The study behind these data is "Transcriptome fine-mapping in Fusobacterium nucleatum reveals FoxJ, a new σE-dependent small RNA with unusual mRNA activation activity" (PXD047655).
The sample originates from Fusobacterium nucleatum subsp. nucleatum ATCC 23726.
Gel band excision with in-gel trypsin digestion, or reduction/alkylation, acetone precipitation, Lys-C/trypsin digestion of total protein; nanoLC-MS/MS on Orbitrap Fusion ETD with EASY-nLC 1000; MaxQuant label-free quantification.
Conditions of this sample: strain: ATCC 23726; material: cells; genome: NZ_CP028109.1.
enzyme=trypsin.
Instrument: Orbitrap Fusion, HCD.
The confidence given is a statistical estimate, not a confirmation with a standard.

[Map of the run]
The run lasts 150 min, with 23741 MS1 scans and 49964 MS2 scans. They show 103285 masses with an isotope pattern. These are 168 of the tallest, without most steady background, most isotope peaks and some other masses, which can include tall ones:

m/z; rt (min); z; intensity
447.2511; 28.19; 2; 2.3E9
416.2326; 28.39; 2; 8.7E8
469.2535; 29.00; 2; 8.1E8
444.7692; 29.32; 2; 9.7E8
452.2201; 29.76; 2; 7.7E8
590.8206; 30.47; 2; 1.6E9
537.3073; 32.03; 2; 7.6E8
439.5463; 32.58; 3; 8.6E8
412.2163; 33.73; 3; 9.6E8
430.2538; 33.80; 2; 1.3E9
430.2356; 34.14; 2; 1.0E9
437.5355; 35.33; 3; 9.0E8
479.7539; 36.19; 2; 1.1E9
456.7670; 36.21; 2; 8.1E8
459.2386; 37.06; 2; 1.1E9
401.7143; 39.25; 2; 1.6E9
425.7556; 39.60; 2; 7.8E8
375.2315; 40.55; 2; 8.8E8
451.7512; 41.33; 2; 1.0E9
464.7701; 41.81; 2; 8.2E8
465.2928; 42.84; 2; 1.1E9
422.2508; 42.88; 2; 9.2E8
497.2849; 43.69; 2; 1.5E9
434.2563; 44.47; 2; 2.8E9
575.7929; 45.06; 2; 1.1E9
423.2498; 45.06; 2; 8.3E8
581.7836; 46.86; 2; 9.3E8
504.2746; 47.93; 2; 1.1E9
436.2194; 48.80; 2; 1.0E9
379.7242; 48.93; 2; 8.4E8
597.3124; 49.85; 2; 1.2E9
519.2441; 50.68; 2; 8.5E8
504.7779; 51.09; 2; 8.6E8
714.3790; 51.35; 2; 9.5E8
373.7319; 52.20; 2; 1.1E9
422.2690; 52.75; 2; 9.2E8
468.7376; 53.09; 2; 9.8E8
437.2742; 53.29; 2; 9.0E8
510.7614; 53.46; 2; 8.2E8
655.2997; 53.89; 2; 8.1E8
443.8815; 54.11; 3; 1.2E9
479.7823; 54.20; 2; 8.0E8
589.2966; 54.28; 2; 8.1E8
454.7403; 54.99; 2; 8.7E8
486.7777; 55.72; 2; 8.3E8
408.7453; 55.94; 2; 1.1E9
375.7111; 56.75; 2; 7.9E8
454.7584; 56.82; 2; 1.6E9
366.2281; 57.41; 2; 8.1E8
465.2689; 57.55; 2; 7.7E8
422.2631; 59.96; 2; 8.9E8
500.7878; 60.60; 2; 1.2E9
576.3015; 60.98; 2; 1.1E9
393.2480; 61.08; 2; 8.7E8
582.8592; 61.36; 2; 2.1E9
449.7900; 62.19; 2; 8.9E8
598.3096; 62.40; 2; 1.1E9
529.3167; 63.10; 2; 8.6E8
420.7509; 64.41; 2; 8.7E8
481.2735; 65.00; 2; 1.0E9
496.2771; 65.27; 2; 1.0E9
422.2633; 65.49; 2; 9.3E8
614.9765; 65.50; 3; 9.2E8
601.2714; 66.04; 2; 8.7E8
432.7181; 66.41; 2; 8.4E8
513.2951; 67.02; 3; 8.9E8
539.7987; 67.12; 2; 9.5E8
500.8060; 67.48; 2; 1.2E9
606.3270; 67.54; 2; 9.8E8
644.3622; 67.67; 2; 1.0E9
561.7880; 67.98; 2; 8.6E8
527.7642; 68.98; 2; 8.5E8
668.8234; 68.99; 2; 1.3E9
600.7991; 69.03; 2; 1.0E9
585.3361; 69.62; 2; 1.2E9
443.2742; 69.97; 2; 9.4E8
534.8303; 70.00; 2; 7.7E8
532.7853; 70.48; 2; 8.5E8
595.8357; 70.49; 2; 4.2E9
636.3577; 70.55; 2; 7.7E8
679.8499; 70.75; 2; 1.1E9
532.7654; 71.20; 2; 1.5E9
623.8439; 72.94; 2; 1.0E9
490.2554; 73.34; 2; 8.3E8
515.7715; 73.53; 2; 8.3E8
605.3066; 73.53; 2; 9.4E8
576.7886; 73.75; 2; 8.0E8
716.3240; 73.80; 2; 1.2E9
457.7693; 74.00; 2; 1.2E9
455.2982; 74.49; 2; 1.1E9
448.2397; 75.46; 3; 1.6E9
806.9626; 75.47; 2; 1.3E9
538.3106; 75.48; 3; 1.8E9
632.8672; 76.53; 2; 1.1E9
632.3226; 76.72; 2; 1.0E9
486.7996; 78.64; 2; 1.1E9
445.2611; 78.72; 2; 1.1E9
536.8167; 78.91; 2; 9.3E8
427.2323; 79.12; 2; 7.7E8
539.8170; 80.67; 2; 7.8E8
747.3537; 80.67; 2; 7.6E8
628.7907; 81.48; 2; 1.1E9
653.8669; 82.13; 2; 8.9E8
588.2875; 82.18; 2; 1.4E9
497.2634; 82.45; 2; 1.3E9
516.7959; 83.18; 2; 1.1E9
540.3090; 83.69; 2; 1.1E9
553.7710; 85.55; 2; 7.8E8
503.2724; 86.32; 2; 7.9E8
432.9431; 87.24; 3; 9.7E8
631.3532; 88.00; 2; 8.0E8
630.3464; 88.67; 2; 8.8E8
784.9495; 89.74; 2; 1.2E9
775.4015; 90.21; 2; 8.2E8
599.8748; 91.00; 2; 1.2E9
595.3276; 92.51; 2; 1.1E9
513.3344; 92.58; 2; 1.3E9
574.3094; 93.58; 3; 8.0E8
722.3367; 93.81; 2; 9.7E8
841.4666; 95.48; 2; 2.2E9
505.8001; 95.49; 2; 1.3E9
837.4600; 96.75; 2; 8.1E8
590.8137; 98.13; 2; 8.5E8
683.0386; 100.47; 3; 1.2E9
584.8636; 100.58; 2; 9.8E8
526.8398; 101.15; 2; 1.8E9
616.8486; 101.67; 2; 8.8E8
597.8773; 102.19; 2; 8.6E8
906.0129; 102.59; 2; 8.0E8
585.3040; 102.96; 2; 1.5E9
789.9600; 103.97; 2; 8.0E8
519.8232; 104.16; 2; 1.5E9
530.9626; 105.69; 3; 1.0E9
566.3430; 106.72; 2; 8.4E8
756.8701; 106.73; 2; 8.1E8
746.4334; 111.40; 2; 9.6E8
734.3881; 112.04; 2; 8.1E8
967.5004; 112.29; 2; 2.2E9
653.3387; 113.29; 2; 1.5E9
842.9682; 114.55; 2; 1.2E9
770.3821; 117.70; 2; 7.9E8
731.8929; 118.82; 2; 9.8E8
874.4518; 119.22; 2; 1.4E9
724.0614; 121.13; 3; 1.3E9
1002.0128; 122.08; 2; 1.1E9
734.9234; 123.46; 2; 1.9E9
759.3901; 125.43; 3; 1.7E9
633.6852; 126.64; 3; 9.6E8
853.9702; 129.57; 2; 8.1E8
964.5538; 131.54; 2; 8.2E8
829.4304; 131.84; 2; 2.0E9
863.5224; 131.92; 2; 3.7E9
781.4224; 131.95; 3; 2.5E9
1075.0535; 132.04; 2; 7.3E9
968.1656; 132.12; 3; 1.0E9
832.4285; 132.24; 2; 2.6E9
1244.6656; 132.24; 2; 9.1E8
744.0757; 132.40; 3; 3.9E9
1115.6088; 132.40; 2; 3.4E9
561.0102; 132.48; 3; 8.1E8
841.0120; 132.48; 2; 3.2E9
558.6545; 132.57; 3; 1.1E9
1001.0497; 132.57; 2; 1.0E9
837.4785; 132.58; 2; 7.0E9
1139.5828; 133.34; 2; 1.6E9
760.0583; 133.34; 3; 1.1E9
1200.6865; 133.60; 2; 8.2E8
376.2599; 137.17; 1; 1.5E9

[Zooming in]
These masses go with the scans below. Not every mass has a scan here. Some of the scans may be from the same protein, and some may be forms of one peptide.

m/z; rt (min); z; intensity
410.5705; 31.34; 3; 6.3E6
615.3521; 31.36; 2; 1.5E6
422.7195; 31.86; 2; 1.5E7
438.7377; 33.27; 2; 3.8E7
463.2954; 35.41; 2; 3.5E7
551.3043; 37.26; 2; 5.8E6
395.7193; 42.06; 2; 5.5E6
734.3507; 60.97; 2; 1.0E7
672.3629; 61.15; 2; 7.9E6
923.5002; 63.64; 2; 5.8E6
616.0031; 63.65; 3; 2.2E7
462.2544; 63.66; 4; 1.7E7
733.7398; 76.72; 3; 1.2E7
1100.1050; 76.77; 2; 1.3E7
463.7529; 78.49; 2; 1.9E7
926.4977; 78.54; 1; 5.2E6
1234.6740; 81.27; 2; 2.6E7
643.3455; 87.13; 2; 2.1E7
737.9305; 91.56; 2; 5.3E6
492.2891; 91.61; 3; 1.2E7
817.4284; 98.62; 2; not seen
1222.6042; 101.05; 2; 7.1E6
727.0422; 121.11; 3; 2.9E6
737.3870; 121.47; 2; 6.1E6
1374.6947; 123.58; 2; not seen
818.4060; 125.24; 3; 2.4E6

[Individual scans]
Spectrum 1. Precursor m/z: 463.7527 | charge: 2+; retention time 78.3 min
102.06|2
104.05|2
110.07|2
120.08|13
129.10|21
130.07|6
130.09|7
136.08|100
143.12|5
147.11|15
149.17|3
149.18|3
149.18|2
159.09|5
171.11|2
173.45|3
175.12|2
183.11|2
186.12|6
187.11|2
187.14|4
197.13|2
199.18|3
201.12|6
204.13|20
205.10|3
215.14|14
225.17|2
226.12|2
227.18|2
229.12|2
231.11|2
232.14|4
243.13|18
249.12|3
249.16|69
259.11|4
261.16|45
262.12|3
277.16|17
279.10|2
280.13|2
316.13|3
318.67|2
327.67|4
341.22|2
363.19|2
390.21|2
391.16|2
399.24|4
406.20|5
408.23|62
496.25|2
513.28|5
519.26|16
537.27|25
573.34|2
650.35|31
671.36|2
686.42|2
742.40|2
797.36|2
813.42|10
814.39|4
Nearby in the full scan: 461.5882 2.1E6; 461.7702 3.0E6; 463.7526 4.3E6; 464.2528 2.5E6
Likeliest peptide: LYIEFGGK [near certain]
Source protein: UPF0371 protein FN1121 (FN1121, Q8REI1)
Peak identities: E immonium at 102.06, F immonium at 120.08, y1-H2O at 129.10, y1-NH3 at 130.09, Y immonium at 136.08, y1 at 147.11, y2-H2O at 186.12, y2-NH3 at 187.11, y2 at 204.13, int(FG) at 205.10, int(IE-CO) at 215.14, int(IE) at 243.13, a2 at 249.16, y3 at 261.16, int(FGG) at 262.12, b2 at 277.16, int(EFGG) at 391.16, int(YIE) at 406.20, y4 at 408.23, y5-H2O at 519.26, y5 at 537.27, y6 at 650.35, y7 at 813.42

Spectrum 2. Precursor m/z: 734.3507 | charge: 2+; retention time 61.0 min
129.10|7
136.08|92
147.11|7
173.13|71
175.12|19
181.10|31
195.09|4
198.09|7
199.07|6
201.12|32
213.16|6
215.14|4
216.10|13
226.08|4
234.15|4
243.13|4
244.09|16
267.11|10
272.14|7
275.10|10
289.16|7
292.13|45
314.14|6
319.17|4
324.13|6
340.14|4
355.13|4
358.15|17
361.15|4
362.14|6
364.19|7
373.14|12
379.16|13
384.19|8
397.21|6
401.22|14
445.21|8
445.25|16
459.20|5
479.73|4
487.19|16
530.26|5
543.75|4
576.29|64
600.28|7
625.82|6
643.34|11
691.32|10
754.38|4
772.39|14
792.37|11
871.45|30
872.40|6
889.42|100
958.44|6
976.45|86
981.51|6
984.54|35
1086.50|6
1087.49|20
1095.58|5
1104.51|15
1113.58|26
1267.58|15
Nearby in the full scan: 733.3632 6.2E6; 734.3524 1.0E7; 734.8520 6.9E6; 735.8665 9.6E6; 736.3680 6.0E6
Likeliest peptide: SIYQSPTDMGVNR [near certain]
Source protein: UPF0371 protein FN1121 (FN1121, Q8REI1)
Peak identities: Y immonium at 136.08, a2 at 173.13, y1 at 175.12, int(QS-H2O) at 198.09, b2 at 201.12, int(QS) at 216.10, y2-NH3 at 272.14, y2 at 289.16, int(YQ) at 292.13, int(PTD) at 314.14, int(YQS-H2O) at 361.15, b3 at 364.19, int(YQS) at 379.16, y8++ at 445.21, y4 at 445.25, y9-H2O++ at 479.73, y10-H2O++ at 543.75, y5 at 576.29, y6 at 691.32, y7 at 792.37, y8-NH3 at 872.40, y8 at 889.42, y9-H2O at 958.44, y9 at 976.45, y10-H2O at 1086.50, y10-NH3 at 1087.49, y10 at 1104.51, y11 at 1267.58

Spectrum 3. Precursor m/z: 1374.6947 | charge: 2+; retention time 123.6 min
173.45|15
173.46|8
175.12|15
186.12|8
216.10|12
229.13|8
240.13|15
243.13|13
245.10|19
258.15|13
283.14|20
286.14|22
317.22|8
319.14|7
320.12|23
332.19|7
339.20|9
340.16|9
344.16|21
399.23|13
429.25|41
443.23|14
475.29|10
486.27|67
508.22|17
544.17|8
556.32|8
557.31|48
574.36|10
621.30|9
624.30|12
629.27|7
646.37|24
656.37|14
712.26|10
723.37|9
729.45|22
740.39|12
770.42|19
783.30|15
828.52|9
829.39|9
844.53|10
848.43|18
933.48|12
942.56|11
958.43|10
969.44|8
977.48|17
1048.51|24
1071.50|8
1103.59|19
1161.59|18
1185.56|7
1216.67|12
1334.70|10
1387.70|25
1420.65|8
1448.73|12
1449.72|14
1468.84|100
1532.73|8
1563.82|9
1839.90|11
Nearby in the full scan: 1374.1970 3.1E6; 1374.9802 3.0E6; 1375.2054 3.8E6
Likeliest peptide: YSSLPSGHELNSFILGLYNVAGPGQK [very likely]
Source protein: Putative alkyl hydroperoxide reductase F subunit (trxB, D5RDF1)
Peak identities: y2-NH3 at 258.15, int(PGQ) at 283.14, b3-H2O at 320.12, y3 at 332.19, int(GPGQ) at 340.16, y4 at 429.25, y5 at 486.27, int(PSGHE) at 508.22, y6 at 557.31, int(PSGHEL) at 621.30, y7 at 656.37, y8 at 770.42, b8 at 829.39, y9 at 933.48, b9 at 958.43, b10 at 1071.50, y11 at 1103.59, b11 at 1185.56, y12 at 1216.67, b14 at 1532.73

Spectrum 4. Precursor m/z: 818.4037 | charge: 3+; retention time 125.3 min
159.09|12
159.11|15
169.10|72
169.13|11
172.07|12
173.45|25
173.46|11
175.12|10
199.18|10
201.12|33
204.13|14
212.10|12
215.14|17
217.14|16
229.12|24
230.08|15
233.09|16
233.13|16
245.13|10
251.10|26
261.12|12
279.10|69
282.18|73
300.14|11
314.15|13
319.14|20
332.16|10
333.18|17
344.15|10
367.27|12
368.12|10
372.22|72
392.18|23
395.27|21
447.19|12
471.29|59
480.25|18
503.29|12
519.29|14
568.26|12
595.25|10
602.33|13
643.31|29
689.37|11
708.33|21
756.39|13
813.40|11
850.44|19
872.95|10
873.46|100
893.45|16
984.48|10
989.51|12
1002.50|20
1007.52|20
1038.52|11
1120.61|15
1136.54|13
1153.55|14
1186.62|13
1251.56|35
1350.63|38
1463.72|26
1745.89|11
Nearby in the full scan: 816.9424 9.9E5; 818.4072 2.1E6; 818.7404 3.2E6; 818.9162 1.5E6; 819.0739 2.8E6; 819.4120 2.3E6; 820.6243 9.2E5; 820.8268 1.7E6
Likeliest peptide: YDIMSVPAIIVDDQHIYFGEK [near certain]
Source protein: Putative alkyl hydroperoxide reductase F subunit (trxB, D5RDF1)
Peak identities: a2 at 251.10, b2 at 279.10, int(PAI) at 282.18, int(IMS-H2O) at 314.15, int(IMS) at 332.16, y3 at 333.18, b3 at 392.18, int(PAII) at 395.27, y4 at 480.25, y5 at 643.31, y6 at 756.39, y15++ at 872.95, y7 at 893.45, y9 at 1136.54, y10 at 1251.56, y11 at 1350.63, y12 at 1463.72

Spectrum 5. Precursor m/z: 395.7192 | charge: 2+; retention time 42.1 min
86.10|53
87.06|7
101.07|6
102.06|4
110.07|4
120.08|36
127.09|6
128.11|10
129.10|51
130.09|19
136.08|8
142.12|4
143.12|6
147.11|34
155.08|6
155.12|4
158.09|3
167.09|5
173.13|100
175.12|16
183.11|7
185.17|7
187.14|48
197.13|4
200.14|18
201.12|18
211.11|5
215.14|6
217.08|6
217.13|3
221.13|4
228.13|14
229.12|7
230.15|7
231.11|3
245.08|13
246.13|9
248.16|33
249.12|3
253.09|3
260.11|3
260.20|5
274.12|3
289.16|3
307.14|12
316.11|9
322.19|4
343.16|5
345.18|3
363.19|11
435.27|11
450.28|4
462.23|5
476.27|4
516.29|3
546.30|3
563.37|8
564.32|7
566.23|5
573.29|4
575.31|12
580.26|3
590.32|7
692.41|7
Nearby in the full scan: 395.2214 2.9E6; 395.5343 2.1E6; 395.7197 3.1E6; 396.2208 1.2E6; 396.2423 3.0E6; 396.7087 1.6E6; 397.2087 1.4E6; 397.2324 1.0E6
Likeliest peptide: SINLDTK [near certain]
Source protein: Response regulator receiver domain protein (HMPREF0397_0773, D5RC38)
Peak identities: L/I immonium at 86.10, N immonium at 87.06, y1-H2O at 129.10, y1-NH3 at 130.09, y1 at 147.11, a2 at 173.13, b2-H2O at 183.11, int(IN-CO) at 200.14, b2 at 201.12, int(DT) at 217.08, int(IN) at 228.13, int(LD) at 229.12, y2-H2O at 230.15, y2 at 248.16, int(NLD) at 343.16, y3-H2O at 345.18, y3 at 363.19, y4 at 476.27, y5-NH3 at 573.29, y5 at 590.32

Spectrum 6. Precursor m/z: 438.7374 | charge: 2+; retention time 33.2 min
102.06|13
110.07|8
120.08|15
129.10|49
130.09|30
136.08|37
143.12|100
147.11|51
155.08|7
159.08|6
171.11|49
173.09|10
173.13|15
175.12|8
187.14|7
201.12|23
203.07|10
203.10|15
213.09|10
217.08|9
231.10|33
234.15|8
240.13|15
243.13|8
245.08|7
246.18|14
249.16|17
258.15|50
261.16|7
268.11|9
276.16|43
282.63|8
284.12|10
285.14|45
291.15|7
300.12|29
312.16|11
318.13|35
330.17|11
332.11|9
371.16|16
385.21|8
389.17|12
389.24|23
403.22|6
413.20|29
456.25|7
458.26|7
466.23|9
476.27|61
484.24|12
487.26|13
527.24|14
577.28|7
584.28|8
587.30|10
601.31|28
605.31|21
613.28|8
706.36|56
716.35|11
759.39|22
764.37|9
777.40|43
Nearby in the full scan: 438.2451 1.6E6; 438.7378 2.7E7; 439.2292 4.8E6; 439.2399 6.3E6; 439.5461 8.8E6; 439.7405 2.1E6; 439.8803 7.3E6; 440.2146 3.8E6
Likeliest peptide: VATESLEK [near certain]
Source protein: Putative alkyl hydroperoxide reductase F subunit (trxB, D5RDF1)
Peak identities: E immonium at 102.06, y1-H2O at 129.10, y1-NH3 at 130.09, a2 at 143.12, y1 at 147.11, int(AT-H2O) at 155.08, b2 at 171.11, int(AT) at 173.09, int(SL-CO) at 173.13, int(SL) at 201.12, int(TE-CO) at 203.10, int(TE-H2O) at 213.09, int(ES) at 217.08, int(TE) at 231.10, int(LE) at 243.13, y2-H2O at 258.15, y2 at 276.16, int(TES-H2O) at 300.12, int(ESL-H2O) at 312.16, int(TES) at 318.13, int(ESL) at 330.17, int(ATES) at 389.17, y3 at 389.24, y4-H2O at 458.26, y4 at 476.27, y5-H2O at 587.30, y5 at 605.31, y6 at 706.36, y7-H2O at 759.39, y7 at 777.40

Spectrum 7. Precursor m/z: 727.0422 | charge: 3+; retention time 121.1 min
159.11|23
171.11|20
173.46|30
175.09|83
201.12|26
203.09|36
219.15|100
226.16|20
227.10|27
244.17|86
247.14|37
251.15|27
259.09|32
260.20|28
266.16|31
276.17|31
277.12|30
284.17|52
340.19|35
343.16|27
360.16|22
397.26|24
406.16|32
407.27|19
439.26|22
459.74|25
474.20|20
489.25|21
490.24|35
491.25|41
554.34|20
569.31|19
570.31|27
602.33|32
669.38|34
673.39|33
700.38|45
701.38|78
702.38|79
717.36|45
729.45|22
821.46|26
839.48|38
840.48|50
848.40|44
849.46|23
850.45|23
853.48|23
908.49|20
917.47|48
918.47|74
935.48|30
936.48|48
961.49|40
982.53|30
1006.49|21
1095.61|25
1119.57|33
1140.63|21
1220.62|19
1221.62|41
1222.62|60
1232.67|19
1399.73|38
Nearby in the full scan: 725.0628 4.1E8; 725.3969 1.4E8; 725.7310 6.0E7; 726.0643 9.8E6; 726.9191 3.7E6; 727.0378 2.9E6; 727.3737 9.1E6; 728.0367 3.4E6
Likeliest peptide: VFEEFKPEIVLMDINMPK [near certain]
Source protein: Response regulator receiver domain protein (HMPREF0397_0773, D5RC38)
Peak identities: a2 at 219.15, y2-H2O at 226.16, y2 at 244.17, b2 at 247.14, int(PEI) at 340.19, int(DIN) at 343.16, int(LMD) at 360.16, int(FEE) at 406.16, int(PEIV) at 439.26, int(MDIN) at 474.20, y4 at 489.25, y5 at 602.33, y6 at 717.36, y7 at 848.40, y8 at 961.49, b8 at 1006.49, b9 at 1119.57, y12 at 1399.73
Likely interfering peptide: AMTSEEALNHLEGLEFFIK (3+), giving b2 at 203.09, y2 at 260.20, y3 at 407.27, y4 at 554.34, y7 at 853.48, y8 at 982.53, y9 at 1095.61, y10 at 1232.67

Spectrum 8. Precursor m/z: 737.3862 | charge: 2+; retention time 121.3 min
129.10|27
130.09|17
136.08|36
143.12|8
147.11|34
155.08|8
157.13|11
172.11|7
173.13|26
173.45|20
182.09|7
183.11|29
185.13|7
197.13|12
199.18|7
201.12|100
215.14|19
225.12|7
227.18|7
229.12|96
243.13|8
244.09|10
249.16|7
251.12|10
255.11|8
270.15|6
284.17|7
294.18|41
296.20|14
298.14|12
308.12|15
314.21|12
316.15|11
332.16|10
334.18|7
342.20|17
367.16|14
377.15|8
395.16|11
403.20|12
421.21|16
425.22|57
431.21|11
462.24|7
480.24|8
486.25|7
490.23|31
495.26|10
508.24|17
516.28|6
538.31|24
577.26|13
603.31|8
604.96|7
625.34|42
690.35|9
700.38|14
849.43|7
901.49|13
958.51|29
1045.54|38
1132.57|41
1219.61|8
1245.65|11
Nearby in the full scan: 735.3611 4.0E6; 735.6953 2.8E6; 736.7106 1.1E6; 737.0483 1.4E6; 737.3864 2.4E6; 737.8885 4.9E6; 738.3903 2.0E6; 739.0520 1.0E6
Likeliest peptide: LDLSSGYLSIMFK [near certain]
Source protein: Response regulator receiver domain protein (HMPREF0397_0773, D5RC38)
Peak identities: y1-H2O at 129.10, y1-NH3 at 130.09, Y immonium at 136.08, y1 at 147.11, a2 at 201.12, b2 at 229.12, y2 at 294.18, int(DLS-H2O) at 298.14, int(SGY) at 308.12, a3 at 314.21, int(DLS) at 316.15, int(SIM) at 332.16, int(GYL) at 334.18, b3 at 342.20, int(SSGY) at 395.16, int(SGYL) at 421.21, y3 at 425.22, y4 at 538.31, y5 at 625.34, y7 at 901.49, y8 at 958.51, y9 at 1045.54, y10 at 1132.57, y11 at 1245.65

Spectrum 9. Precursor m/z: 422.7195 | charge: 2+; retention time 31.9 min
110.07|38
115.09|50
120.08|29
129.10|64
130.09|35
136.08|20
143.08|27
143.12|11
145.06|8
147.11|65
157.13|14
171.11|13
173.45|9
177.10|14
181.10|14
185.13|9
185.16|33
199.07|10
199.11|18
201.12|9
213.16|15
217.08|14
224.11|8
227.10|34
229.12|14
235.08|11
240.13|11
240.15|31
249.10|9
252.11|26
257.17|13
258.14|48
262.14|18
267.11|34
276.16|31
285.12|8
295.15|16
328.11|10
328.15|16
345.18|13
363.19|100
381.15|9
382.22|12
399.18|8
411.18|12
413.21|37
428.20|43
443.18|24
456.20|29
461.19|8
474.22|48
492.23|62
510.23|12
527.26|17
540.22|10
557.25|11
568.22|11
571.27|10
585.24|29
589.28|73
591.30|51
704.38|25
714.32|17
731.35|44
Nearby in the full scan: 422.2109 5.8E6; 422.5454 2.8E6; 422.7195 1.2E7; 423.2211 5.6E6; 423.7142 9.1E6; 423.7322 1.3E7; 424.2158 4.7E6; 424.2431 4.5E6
Likeliest peptide: IGFNHEK [near certain]
Source protein: UPF0371 protein FN1121 (FN1121, Q8REI1)
Peak identities: H immonium at 110.07, F immonium at 120.08, y1-H2O at 129.10, y1-NH3 at 130.09, a2 at 143.12, y1 at 147.11, b2 at 171.11, y2-H2O at 258.14, y2 at 276.16, int(NHE) at 381.15, int(FNH) at 399.18, y3 at 413.21, int(GFNH) at 456.20, y4-NH3 at 510.23, y4 at 527.26, y6-NH3 at 714.32, y6 at 731.35

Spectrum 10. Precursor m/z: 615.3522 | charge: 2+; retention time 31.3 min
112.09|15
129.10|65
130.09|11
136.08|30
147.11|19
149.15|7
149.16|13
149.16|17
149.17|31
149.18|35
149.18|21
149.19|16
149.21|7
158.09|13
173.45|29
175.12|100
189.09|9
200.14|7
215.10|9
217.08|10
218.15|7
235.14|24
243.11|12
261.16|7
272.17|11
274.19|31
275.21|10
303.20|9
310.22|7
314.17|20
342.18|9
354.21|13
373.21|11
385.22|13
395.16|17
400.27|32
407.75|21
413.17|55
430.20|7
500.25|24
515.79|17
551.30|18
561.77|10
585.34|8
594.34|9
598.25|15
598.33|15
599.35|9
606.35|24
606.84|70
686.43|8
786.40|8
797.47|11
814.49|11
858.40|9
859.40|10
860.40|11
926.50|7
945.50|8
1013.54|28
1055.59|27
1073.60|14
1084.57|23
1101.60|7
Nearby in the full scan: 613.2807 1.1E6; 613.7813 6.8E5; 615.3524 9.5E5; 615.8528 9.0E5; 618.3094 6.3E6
Likeliest peptide: KASEQEIIRR [near certain]
Source protein: UPF0371 protein FN1121 (FN1121, Q8REI1)
Peak identities: R-NH3 immonium at 112.09, y1-NH3 at 158.09, y1 at 175.12, b2 at 200.14, y6++ at 407.75, y8++ at 515.79, y9++ at 551.30, prec-H2O++ at 606.35, prec-NH3++ at 606.84, y5 at 686.43, b7 at 786.40, y6-NH3 at 797.47, y6 at 814.49, y7-NH3 at 926.50, y8-NH3 at 1013.54, b9 at 1055.59, y9-NH3 at 1084.57, y9 at 1101.60

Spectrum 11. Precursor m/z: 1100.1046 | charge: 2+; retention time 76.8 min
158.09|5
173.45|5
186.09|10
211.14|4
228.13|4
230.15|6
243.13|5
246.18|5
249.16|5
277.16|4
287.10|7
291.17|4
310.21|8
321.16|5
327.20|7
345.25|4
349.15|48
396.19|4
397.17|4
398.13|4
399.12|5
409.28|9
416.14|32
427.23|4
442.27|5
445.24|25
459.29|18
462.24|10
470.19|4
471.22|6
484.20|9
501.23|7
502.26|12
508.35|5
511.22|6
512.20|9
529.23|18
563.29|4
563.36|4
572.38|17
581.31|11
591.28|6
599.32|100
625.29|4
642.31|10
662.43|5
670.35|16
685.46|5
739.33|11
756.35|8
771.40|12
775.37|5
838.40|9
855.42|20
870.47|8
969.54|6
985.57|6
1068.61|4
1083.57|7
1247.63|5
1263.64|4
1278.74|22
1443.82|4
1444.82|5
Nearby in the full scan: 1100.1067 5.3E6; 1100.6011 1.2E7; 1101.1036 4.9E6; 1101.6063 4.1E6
Likeliest peptide: NAYIETTKPIVVVTAPGPGSGK [near certain]
Source protein: UPF0371 protein FN1121 (FN1121, Q8REI1)
Peak identities: a2 at 158.09, b2 at 186.09, int(PI) at 211.14, int(TK) at 230.15, int(IE) at 243.13, int(YI-CO) at 249.16, int(YI) at 277.16, y3 at 291.17, int(PIV) at 310.21, a3 at 321.16, int(TKP) at 327.20, b3 at 349.15, int(PGPGS) at 396.19, int(PIVV) at 409.28, y5-H2O at 427.23, y5 at 445.24, b4 at 462.24, y6 at 502.26, int(PIVVV) at 508.35, y7-H2O at 581.31, b5 at 591.28, y7 at 599.32, y8 at 670.35, y9 at 771.40, b7-H2O at 775.37, y10 at 870.47, y11 at 969.54, y12 at 1068.61, y14 at 1278.74

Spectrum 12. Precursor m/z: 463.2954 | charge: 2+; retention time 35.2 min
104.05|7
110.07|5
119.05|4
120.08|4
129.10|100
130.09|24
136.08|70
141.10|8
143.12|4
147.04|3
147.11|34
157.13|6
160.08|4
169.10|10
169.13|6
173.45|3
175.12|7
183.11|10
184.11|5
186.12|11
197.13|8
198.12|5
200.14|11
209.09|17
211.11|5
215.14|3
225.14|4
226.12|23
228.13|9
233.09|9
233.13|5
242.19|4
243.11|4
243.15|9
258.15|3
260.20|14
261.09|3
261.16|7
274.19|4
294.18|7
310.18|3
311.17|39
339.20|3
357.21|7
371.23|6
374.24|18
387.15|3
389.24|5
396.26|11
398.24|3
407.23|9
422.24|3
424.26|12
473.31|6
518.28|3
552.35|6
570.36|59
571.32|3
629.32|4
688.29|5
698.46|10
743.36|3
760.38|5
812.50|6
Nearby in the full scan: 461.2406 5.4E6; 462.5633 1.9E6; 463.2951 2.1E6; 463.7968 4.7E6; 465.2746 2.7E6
Likeliest peptide: INKPVNIK [near certain]
Source protein: Putative alkyl hydroperoxide reductase F subunit (trxB, D5RDF1)
Peak identities: y1-H2O at 129.10, y1-NH3 at 130.09, y1 at 147.11, a2 at 200.14, b2-NH3 at 211.11, b2 at 228.13, y2-H2O at 242.19, y2 at 260.20, int(PVN) at 311.17, b3-NH3 at 339.20, y3-NH3 at 357.21, y3 at 374.24, y7-NH3++ at 398.24, int(PVNI) at 424.26, y4 at 473.31, b5 at 552.35, y5 at 570.36, y6 at 698.46, y7 at 812.50

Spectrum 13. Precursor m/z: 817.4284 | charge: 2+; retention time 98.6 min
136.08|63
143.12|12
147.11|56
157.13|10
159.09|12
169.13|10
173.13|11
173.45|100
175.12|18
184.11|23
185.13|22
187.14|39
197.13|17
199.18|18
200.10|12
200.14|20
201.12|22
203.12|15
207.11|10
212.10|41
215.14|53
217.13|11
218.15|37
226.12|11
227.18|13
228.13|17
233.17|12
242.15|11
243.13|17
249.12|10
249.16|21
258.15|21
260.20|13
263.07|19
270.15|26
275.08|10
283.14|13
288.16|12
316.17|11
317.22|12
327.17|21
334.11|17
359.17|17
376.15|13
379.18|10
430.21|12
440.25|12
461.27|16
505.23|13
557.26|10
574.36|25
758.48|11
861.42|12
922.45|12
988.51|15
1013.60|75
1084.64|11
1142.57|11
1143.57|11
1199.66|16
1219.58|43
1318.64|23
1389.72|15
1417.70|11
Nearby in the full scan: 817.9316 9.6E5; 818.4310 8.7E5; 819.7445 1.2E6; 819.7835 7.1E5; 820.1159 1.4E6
Likeliest peptide: SSLM[+15.9949]DAPSAAILNSLK [near certain]
Source protein: UPF0371 protein FN1121 (FN1121, Q8REI1)
Peak identities: y1 at 147.11, y2 at 260.20, b3-H2O at 270.15, b3 at 288.16, y4 at 461.27, b6-CH4SO at 557.26, y5 at 574.36, y7 at 758.48, y10 at 1013.60, y11 at 1084.64, y12 at 1199.66

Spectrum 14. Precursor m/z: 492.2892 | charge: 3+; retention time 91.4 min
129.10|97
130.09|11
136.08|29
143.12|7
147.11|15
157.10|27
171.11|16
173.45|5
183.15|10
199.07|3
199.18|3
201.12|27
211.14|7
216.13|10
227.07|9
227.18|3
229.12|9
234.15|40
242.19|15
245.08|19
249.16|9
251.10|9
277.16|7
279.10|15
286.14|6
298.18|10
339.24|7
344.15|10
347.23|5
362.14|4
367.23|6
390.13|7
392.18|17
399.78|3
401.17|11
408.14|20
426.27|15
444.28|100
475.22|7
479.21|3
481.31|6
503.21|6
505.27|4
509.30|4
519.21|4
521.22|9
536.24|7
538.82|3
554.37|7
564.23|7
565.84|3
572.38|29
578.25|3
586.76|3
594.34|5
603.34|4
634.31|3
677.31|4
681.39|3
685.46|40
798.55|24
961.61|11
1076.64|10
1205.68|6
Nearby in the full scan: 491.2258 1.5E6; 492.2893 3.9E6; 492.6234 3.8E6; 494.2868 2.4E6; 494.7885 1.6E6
Likeliest peptide: IGVEDYILKPISK [near certain]
Source protein: Response regulator receiver domain protein (HMPREF0397_0773, D5RC38)
Peak identities: y1-H2O at 129.10, y1-NH3 at 130.09, Y immonium at 136.08, a2 at 143.12, y1 at 147.11, int(GV) at 157.10, b2 at 171.11, int(PI-CO) at 183.15, int(IL-CO) at 199.18, int(IS) at 201.12, int(PI) at 211.14, y2-H2O at 216.13, int(ED-H2O) at 227.07, int(IL) at 227.18, int(VE) at 229.12, y2 at 234.15, a3 at 242.19, int(ED) at 245.08, int(YI-CO) at 249.16, int(DY-CO) at 251.10, int(YI) at 277.16, int(DY) at 279.10, int(GVE) at 286.14, int(PIS) at 298.18, int(LKP) at 339.24, int(VED) at 344.15, y3 at 347.23, int(EDY-H2O) at 390.13, int(DYI) at 392.18, y7++ at 399.78, int(GVED) at 401.17, int(EDY) at 408.14, y4-H2O at 426.27, y4 at 444.28, y8++ at 481.31, int(DYIL) at 505.27, int(EDYI) at 521.22, y9++ at 538.82, y5-H2O at 554.37, y5 at 572.38, y10-H2O++ at 594.34, y10++ at 603.34, b6 at 677.31, y12++ at 681.39, y6 at 685.46, y7 at 798.55, y8 at 961.61, y9 at 1076.64, y10 at 1205.68

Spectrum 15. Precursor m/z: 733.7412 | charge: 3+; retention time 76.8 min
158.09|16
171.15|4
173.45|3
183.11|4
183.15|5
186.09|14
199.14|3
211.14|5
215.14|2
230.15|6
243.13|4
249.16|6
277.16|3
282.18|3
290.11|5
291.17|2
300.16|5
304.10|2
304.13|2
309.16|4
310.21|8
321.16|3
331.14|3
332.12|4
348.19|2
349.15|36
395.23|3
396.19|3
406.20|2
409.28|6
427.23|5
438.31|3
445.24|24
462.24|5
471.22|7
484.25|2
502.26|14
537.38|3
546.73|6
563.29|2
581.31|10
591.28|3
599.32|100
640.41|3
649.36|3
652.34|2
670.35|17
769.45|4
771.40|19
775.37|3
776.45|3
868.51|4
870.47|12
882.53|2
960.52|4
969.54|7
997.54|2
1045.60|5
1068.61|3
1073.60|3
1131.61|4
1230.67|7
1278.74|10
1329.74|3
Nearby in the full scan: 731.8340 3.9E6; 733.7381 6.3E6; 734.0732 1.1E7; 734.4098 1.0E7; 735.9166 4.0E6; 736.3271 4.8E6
The same neutral mass as scan 11, at another charge and at about the same time. Recurring here: scan 11's y6, y7, y8, y9, y10, y11, y12 and y14.
Likeliest peptide: NAYIETTKPIVVVTAPGPGSGK [near certain]
Source protein: UPF0371 protein FN1121 (FN1121, Q8REI1)
Peak identities: a2 at 158.09, int(VV-CO) at 171.15, int(PI-CO) at 183.15, b2 at 186.09, int(VV) at 199.14, int(PI) at 211.14, int(IE-CO) at 215.14, int(TK) at 230.15, int(IE) at 243.13, int(YI-CO) at 249.16, int(YI) at 277.16, y3 at 291.17, y7++ at 300.16, int(PGPG) at 309.16, int(PIV) at 310.21, a3 at 321.16, b3-H2O at 331.14, b3-NH3 at 332.12, y4 at 348.19, b3 at 349.15, int(PGPGS) at 396.19, int(YIE) at 406.20, int(PIVV) at 409.28, y5-H2O at 427.23, int(KPIV) at 438.31, y5 at 445.24, b4 at 462.24, y6-H2O at 484.25, y6 at 502.26, y7-H2O at 581.31, b5 at 591.28, y7 at 599.32, y8-H2O at 652.34, y8 at 670.35, y9 at 771.40, b7-H2O at 775.37, y10 at 870.47, y11 at 969.54, y12 at 1068.61, b10 at 1131.61, b11 at 1230.67, y14 at 1278.74, b12 at 1329.74

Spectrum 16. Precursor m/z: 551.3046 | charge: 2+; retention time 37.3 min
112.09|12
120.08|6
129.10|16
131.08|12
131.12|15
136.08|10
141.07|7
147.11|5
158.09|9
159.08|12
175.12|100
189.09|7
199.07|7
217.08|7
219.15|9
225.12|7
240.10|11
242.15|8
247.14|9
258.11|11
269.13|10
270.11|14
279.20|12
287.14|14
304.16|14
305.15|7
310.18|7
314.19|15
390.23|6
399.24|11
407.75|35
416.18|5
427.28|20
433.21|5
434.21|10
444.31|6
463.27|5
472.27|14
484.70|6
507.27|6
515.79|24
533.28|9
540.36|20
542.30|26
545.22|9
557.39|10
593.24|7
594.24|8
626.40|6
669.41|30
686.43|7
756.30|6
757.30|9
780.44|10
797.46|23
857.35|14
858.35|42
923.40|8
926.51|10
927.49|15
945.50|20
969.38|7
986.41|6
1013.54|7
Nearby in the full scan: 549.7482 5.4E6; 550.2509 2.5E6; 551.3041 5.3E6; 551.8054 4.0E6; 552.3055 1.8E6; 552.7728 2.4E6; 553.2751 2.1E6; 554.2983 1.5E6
Compared with scan 10, this peptide measures about 128.10 Da lighter. The peaks in common include that scan's y1, y5, y6++ and y8++. Moved by the same mass: that scan's b9 to 927.49 (b8 here).
Likeliest peptide: ASEQEIIRR [near certain]
Source protein: UPF0371 protein FN1121 (FN1121, Q8REI1)
Peak identities: R-NH3 immonium at 112.09, a2 at 131.08, b2-H2O at 141.07, y1-NH3 at 158.09, b2 at 159.08, y1 at 175.12, int(SE-CO) at 189.09, int(SE-H2O) at 199.07, int(SE) at 217.08, int(EQ-H2O) at 240.10, int(EQ) at 258.11, b3-H2O at 270.11, y4++ at 279.20, y2-NH3 at 314.19, y6-NH3++ at 399.24, y6++ at 407.75, b4 at 416.18, y3-NH3 at 427.28, y3 at 444.31, y7-H2O++ at 463.27, y7++ at 472.27, y8-NH3++ at 507.27, y8++ at 515.79, y4-NH3 at 540.36, prec-H2O++ at 542.30, b5 at 545.22, y4 at 557.39, y5-NH3 at 669.41, y5 at 686.43, y6-NH3 at 797.46, y7-NH3 at 926.51, b8 at 927.49, y8-NH3 at 1013.54

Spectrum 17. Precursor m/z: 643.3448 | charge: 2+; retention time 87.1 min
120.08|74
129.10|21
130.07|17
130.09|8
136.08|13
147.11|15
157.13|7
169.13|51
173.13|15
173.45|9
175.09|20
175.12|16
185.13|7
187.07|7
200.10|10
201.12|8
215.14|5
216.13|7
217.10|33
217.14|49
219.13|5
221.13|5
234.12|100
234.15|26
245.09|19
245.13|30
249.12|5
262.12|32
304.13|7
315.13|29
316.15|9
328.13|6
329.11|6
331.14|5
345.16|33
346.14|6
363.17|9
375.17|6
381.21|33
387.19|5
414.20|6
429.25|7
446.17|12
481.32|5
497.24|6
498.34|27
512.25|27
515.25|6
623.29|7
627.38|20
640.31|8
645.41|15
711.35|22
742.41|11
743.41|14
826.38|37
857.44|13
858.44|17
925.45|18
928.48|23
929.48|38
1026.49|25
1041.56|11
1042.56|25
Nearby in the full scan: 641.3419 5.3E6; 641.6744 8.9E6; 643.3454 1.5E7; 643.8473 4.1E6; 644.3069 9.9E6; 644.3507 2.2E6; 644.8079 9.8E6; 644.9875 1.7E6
Likeliest peptide: LMIADDEPLIR [near certain]
Source protein: Response regulator receiver domain protein (HMPREF0397_0773, D5RC38)
Peak identities: y1 at 175.12, a2 at 217.14, b2 at 245.13, y4-NH3 at 481.32, y4 at 498.34, y5 at 627.38, y6 at 742.41, y7 at 857.44, y8 at 928.48, y9 at 1041.56

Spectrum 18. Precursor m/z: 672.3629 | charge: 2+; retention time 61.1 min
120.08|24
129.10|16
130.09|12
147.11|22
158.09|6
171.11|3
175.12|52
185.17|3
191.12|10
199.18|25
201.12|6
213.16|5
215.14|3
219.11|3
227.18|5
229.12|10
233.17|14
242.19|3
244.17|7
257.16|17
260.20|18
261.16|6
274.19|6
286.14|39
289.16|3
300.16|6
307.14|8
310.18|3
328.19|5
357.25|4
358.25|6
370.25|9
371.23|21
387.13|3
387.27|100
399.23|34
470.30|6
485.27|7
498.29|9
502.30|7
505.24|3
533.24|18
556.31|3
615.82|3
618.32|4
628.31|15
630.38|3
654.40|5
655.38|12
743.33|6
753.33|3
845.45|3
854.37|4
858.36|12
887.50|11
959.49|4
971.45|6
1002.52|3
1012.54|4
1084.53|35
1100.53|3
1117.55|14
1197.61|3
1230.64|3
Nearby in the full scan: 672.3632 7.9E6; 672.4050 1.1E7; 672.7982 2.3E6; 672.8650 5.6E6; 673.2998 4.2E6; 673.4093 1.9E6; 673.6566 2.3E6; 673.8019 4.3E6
Likeliest peptide: LIDDLRENDLK [near certain]
Source protein: UPF0371 protein FN1121 (FN1121, Q8REI1)
Peak identities: y1-H2O at 129.10, y1-NH3 at 130.09, y1 at 147.11, a2 at 199.18, b2 at 227.18, y2-H2O at 242.19, y2 at 260.20, y10++ at 615.82, y7 at 887.50, y8 at 1002.52, b9 at 1084.53, y9-NH3 at 1100.53, y9 at 1117.55, b10 at 1197.61, y10 at 1230.64

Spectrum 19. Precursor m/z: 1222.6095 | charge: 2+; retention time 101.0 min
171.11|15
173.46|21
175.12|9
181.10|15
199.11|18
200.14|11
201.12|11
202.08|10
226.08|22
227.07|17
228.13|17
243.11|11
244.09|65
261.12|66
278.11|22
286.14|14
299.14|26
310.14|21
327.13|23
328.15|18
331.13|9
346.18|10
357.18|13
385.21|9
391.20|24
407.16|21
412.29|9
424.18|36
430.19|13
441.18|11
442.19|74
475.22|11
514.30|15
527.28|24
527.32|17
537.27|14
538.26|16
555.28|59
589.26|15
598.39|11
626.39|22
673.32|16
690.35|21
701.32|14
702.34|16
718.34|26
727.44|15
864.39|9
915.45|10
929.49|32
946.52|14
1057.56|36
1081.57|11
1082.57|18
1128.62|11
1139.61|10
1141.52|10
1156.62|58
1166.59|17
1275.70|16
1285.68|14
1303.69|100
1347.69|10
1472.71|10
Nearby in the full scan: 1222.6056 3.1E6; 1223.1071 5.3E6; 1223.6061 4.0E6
Likeliest peptide: KLGIDVTSDQVFPTENLYYNQ [near certain]
Source protein: UPF0371 protein FN1121 (FN1121, Q8REI1)
Peak identities: y2-H2O at 243.11, y2-NH3 at 244.09, y2 at 261.12, int(GID) at 286.14, int(PTE-H2O) at 310.14, int(PTE) at 328.15, int(SDQ) at 331.13, int(FPT) at 346.18, int(ENL) at 357.18, int(GIDV) at 385.21, int(NLY) at 391.20, y3-NH3 at 407.16, b4 at 412.29, y3 at 424.18, int(SDQV) at 430.19, int(YYN) at 441.18, int(PTEN) at 442.19, int(FPTE) at 475.22, b5 at 527.32, int(PTENL) at 555.28, a6 at 598.39, b6 at 626.39, int(PTENLY) at 718.34, b7 at 727.44, b9 at 929.49, b10 at 1057.56, a11 at 1128.62, y9 at 1141.52, b11 at 1156.62, a12 at 1275.70, b12-H2O at 1285.68, b12 at 1303.69

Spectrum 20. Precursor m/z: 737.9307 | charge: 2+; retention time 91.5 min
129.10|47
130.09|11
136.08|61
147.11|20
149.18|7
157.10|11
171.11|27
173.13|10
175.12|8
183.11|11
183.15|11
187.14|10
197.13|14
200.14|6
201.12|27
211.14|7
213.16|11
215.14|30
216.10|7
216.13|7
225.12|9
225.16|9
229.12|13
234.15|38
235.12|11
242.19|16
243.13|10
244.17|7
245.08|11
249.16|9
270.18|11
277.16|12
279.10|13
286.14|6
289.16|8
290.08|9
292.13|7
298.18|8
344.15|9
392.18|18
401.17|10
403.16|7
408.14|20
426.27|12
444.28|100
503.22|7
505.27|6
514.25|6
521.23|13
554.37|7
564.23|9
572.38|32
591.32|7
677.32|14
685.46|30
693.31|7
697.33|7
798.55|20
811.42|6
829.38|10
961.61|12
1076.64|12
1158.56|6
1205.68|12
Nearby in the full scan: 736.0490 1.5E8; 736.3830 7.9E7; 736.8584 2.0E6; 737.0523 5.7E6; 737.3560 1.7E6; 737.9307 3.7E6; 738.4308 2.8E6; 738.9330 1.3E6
Same neutral mass as scan 14, in a different charge state and at about the same time. Shared peaks include that scan's y2, y4, y5, y6, y7, y8, y9 and y10.
Likeliest peptide: IGVEDYILKPISK [near certain]
Source protein: Response regulator receiver domain protein (HMPREF0397_0773, D5RC38)
Peak identities: y1-H2O at 129.10, y1-NH3 at 130.09, Y immonium at 136.08, y1 at 147.11, int(GV) at 157.10, b2 at 171.11, int(IS-CO) at 173.13, int(IS-H2O) at 183.11, int(PI-CO) at 183.15, int(IS) at 201.12, int(PI) at 211.14, y2-H2O at 216.13, int(VE) at 229.12, y2 at 234.15, a3 at 242.19, int(ED) at 245.08, int(YI-CO) at 249.16, b3 at 270.18, int(YI) at 277.16, int(DY) at 279.10, int(GVE) at 286.14, int(PIS) at 298.18, int(VED) at 344.15, int(DYI) at 392.18, int(GVED) at 401.17, int(EDY) at 408.14, y4-H2O at 426.27, y4 at 444.28, int(DYIL) at 505.27, b5 at 514.25, int(EDYI) at 521.23, y5-H2O at 554.37, y5 at 572.38, b6 at 677.32, y6 at 685.46, y7 at 798.55, y8 at 961.61, y9 at 1076.64, y10 at 1205.68

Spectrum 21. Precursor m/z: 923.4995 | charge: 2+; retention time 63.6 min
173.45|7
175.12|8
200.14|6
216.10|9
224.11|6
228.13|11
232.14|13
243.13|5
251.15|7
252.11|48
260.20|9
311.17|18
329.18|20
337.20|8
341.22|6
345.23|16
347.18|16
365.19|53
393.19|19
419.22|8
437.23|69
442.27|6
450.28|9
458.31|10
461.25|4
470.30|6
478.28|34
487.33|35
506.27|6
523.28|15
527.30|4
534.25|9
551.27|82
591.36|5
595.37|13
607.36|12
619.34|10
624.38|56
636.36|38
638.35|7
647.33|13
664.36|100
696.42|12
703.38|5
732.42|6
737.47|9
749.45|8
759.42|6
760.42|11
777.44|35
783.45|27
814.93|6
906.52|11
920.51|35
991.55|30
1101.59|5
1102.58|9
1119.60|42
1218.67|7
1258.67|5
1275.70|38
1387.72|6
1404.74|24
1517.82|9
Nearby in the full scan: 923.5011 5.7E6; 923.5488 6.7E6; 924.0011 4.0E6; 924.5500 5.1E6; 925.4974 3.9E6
Likeliest peptide: LSQLEGVQAHSTHILGR [near certain]
Source protein: UPF0371 protein FN1121 (FN1121, Q8REI1)
Peak identities: y1 at 175.12, y2 at 232.14, b3-H2O at 311.17, b3 at 329.18, y3 at 345.23, b4 at 442.27, y4 at 458.31, b10-H2O++ at 523.28, y5 at 595.37, y12++ at 638.35, y6 at 696.42, y14++ at 759.42, y7 at 783.45, y15-NH3++ at 814.93, y8 at 920.51, y9 at 991.55, y10-H2O at 1101.59, y10-NH3 at 1102.58, y10 at 1119.60, y11 at 1218.67, y12-NH3 at 1258.67, y12 at 1275.70, y13-NH3 at 1387.72, y13 at 1404.74, y14 at 1517.82

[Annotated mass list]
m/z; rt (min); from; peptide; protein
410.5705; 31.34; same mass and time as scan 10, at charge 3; KASEQEIIRR; FN1121
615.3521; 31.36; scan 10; KASEQEIIRR; FN1121
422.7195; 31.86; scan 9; IGFNHEK; FN1121
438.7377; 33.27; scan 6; VATESLEK; trxB
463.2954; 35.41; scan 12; INKPVNIK; trxB
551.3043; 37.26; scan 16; ASEQEIIRR; FN1121
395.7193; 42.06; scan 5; SINLDTK; Response regulator receiver domain protein (D5RC38)
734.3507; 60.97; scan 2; SIYQSPTDMGVNR; FN1121
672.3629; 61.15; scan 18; LIDDLRENDLK; FN1121
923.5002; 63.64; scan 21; LSQLEGVQAHSTHILGR; FN1121
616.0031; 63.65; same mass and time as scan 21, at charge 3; LSQLEGVQAHSTHILGR; FN1121
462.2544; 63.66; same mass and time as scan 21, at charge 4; LSQLEGVQAHSTHILGR; FN1121
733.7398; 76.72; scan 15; NAYIETTKPIVVVTAPGPGSGK; FN1121
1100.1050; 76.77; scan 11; NAYIETTKPIVVVTAPGPGSGK; FN1121
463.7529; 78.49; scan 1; LYIEFGGK; FN1121
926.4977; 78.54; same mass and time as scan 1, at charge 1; LYIEFGGK; FN1121
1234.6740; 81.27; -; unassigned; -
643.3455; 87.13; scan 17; LMIADDEPLIR; Response regulator receiver domain protein (D5RC38)
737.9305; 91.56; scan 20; IGVEDYILKPISK; Response regulator receiver domain protein (D5RC38)
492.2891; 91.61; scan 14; IGVEDYILKPISK; Response regulator receiver domain protein (D5RC38)
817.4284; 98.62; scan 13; SSLM[+15.9949]DAPSAAILNSLK; FN1121
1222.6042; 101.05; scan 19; KLGIDVTSDQVFPTENLYYNQ; FN1121
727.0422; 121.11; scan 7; VFEEFKPEIVLMDINMPK; Response regulator receiver domain protein (D5RC38)
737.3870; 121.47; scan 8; LDLSSGYLSIMFK; Response regulator receiver domain protein (D5RC38)
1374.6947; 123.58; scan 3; YSSLPSGHELNSFILGLYNVAGPGQK; trxB
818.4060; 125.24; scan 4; YDIMSVPAIIVDDQHIYFGEK; trxB

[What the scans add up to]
- Scans 1, 2, 9, 10, 11, 13, 15, 16, 18, 19 and 21: 10 peptides of UPF0371 protein FN1121 (FN1121, Q8REI1). These scans cover residues 3-9, 28-35, 96-106, 160-181, 272-284, 297-306, 386-401, 462-478 and 486-506 of its 506 residues.
- Scans 3, 4, 6 and 12: 4 peptides of Putative alkyl hydroperoxide reductase F subunit (trxB, D5RDF1). These scans cover residues 426-459, 463-470 and 514-534 of its 545 residues.
- Scans 5, 7, 8, 14, 17 and 20: 5 peptides of Response regulator receiver domain protein (HMPREF0397_0773, D5RC38). These scans cover residues 4-14, 43-60, 72-78, 97-109 and 179-191 of its 261 residues.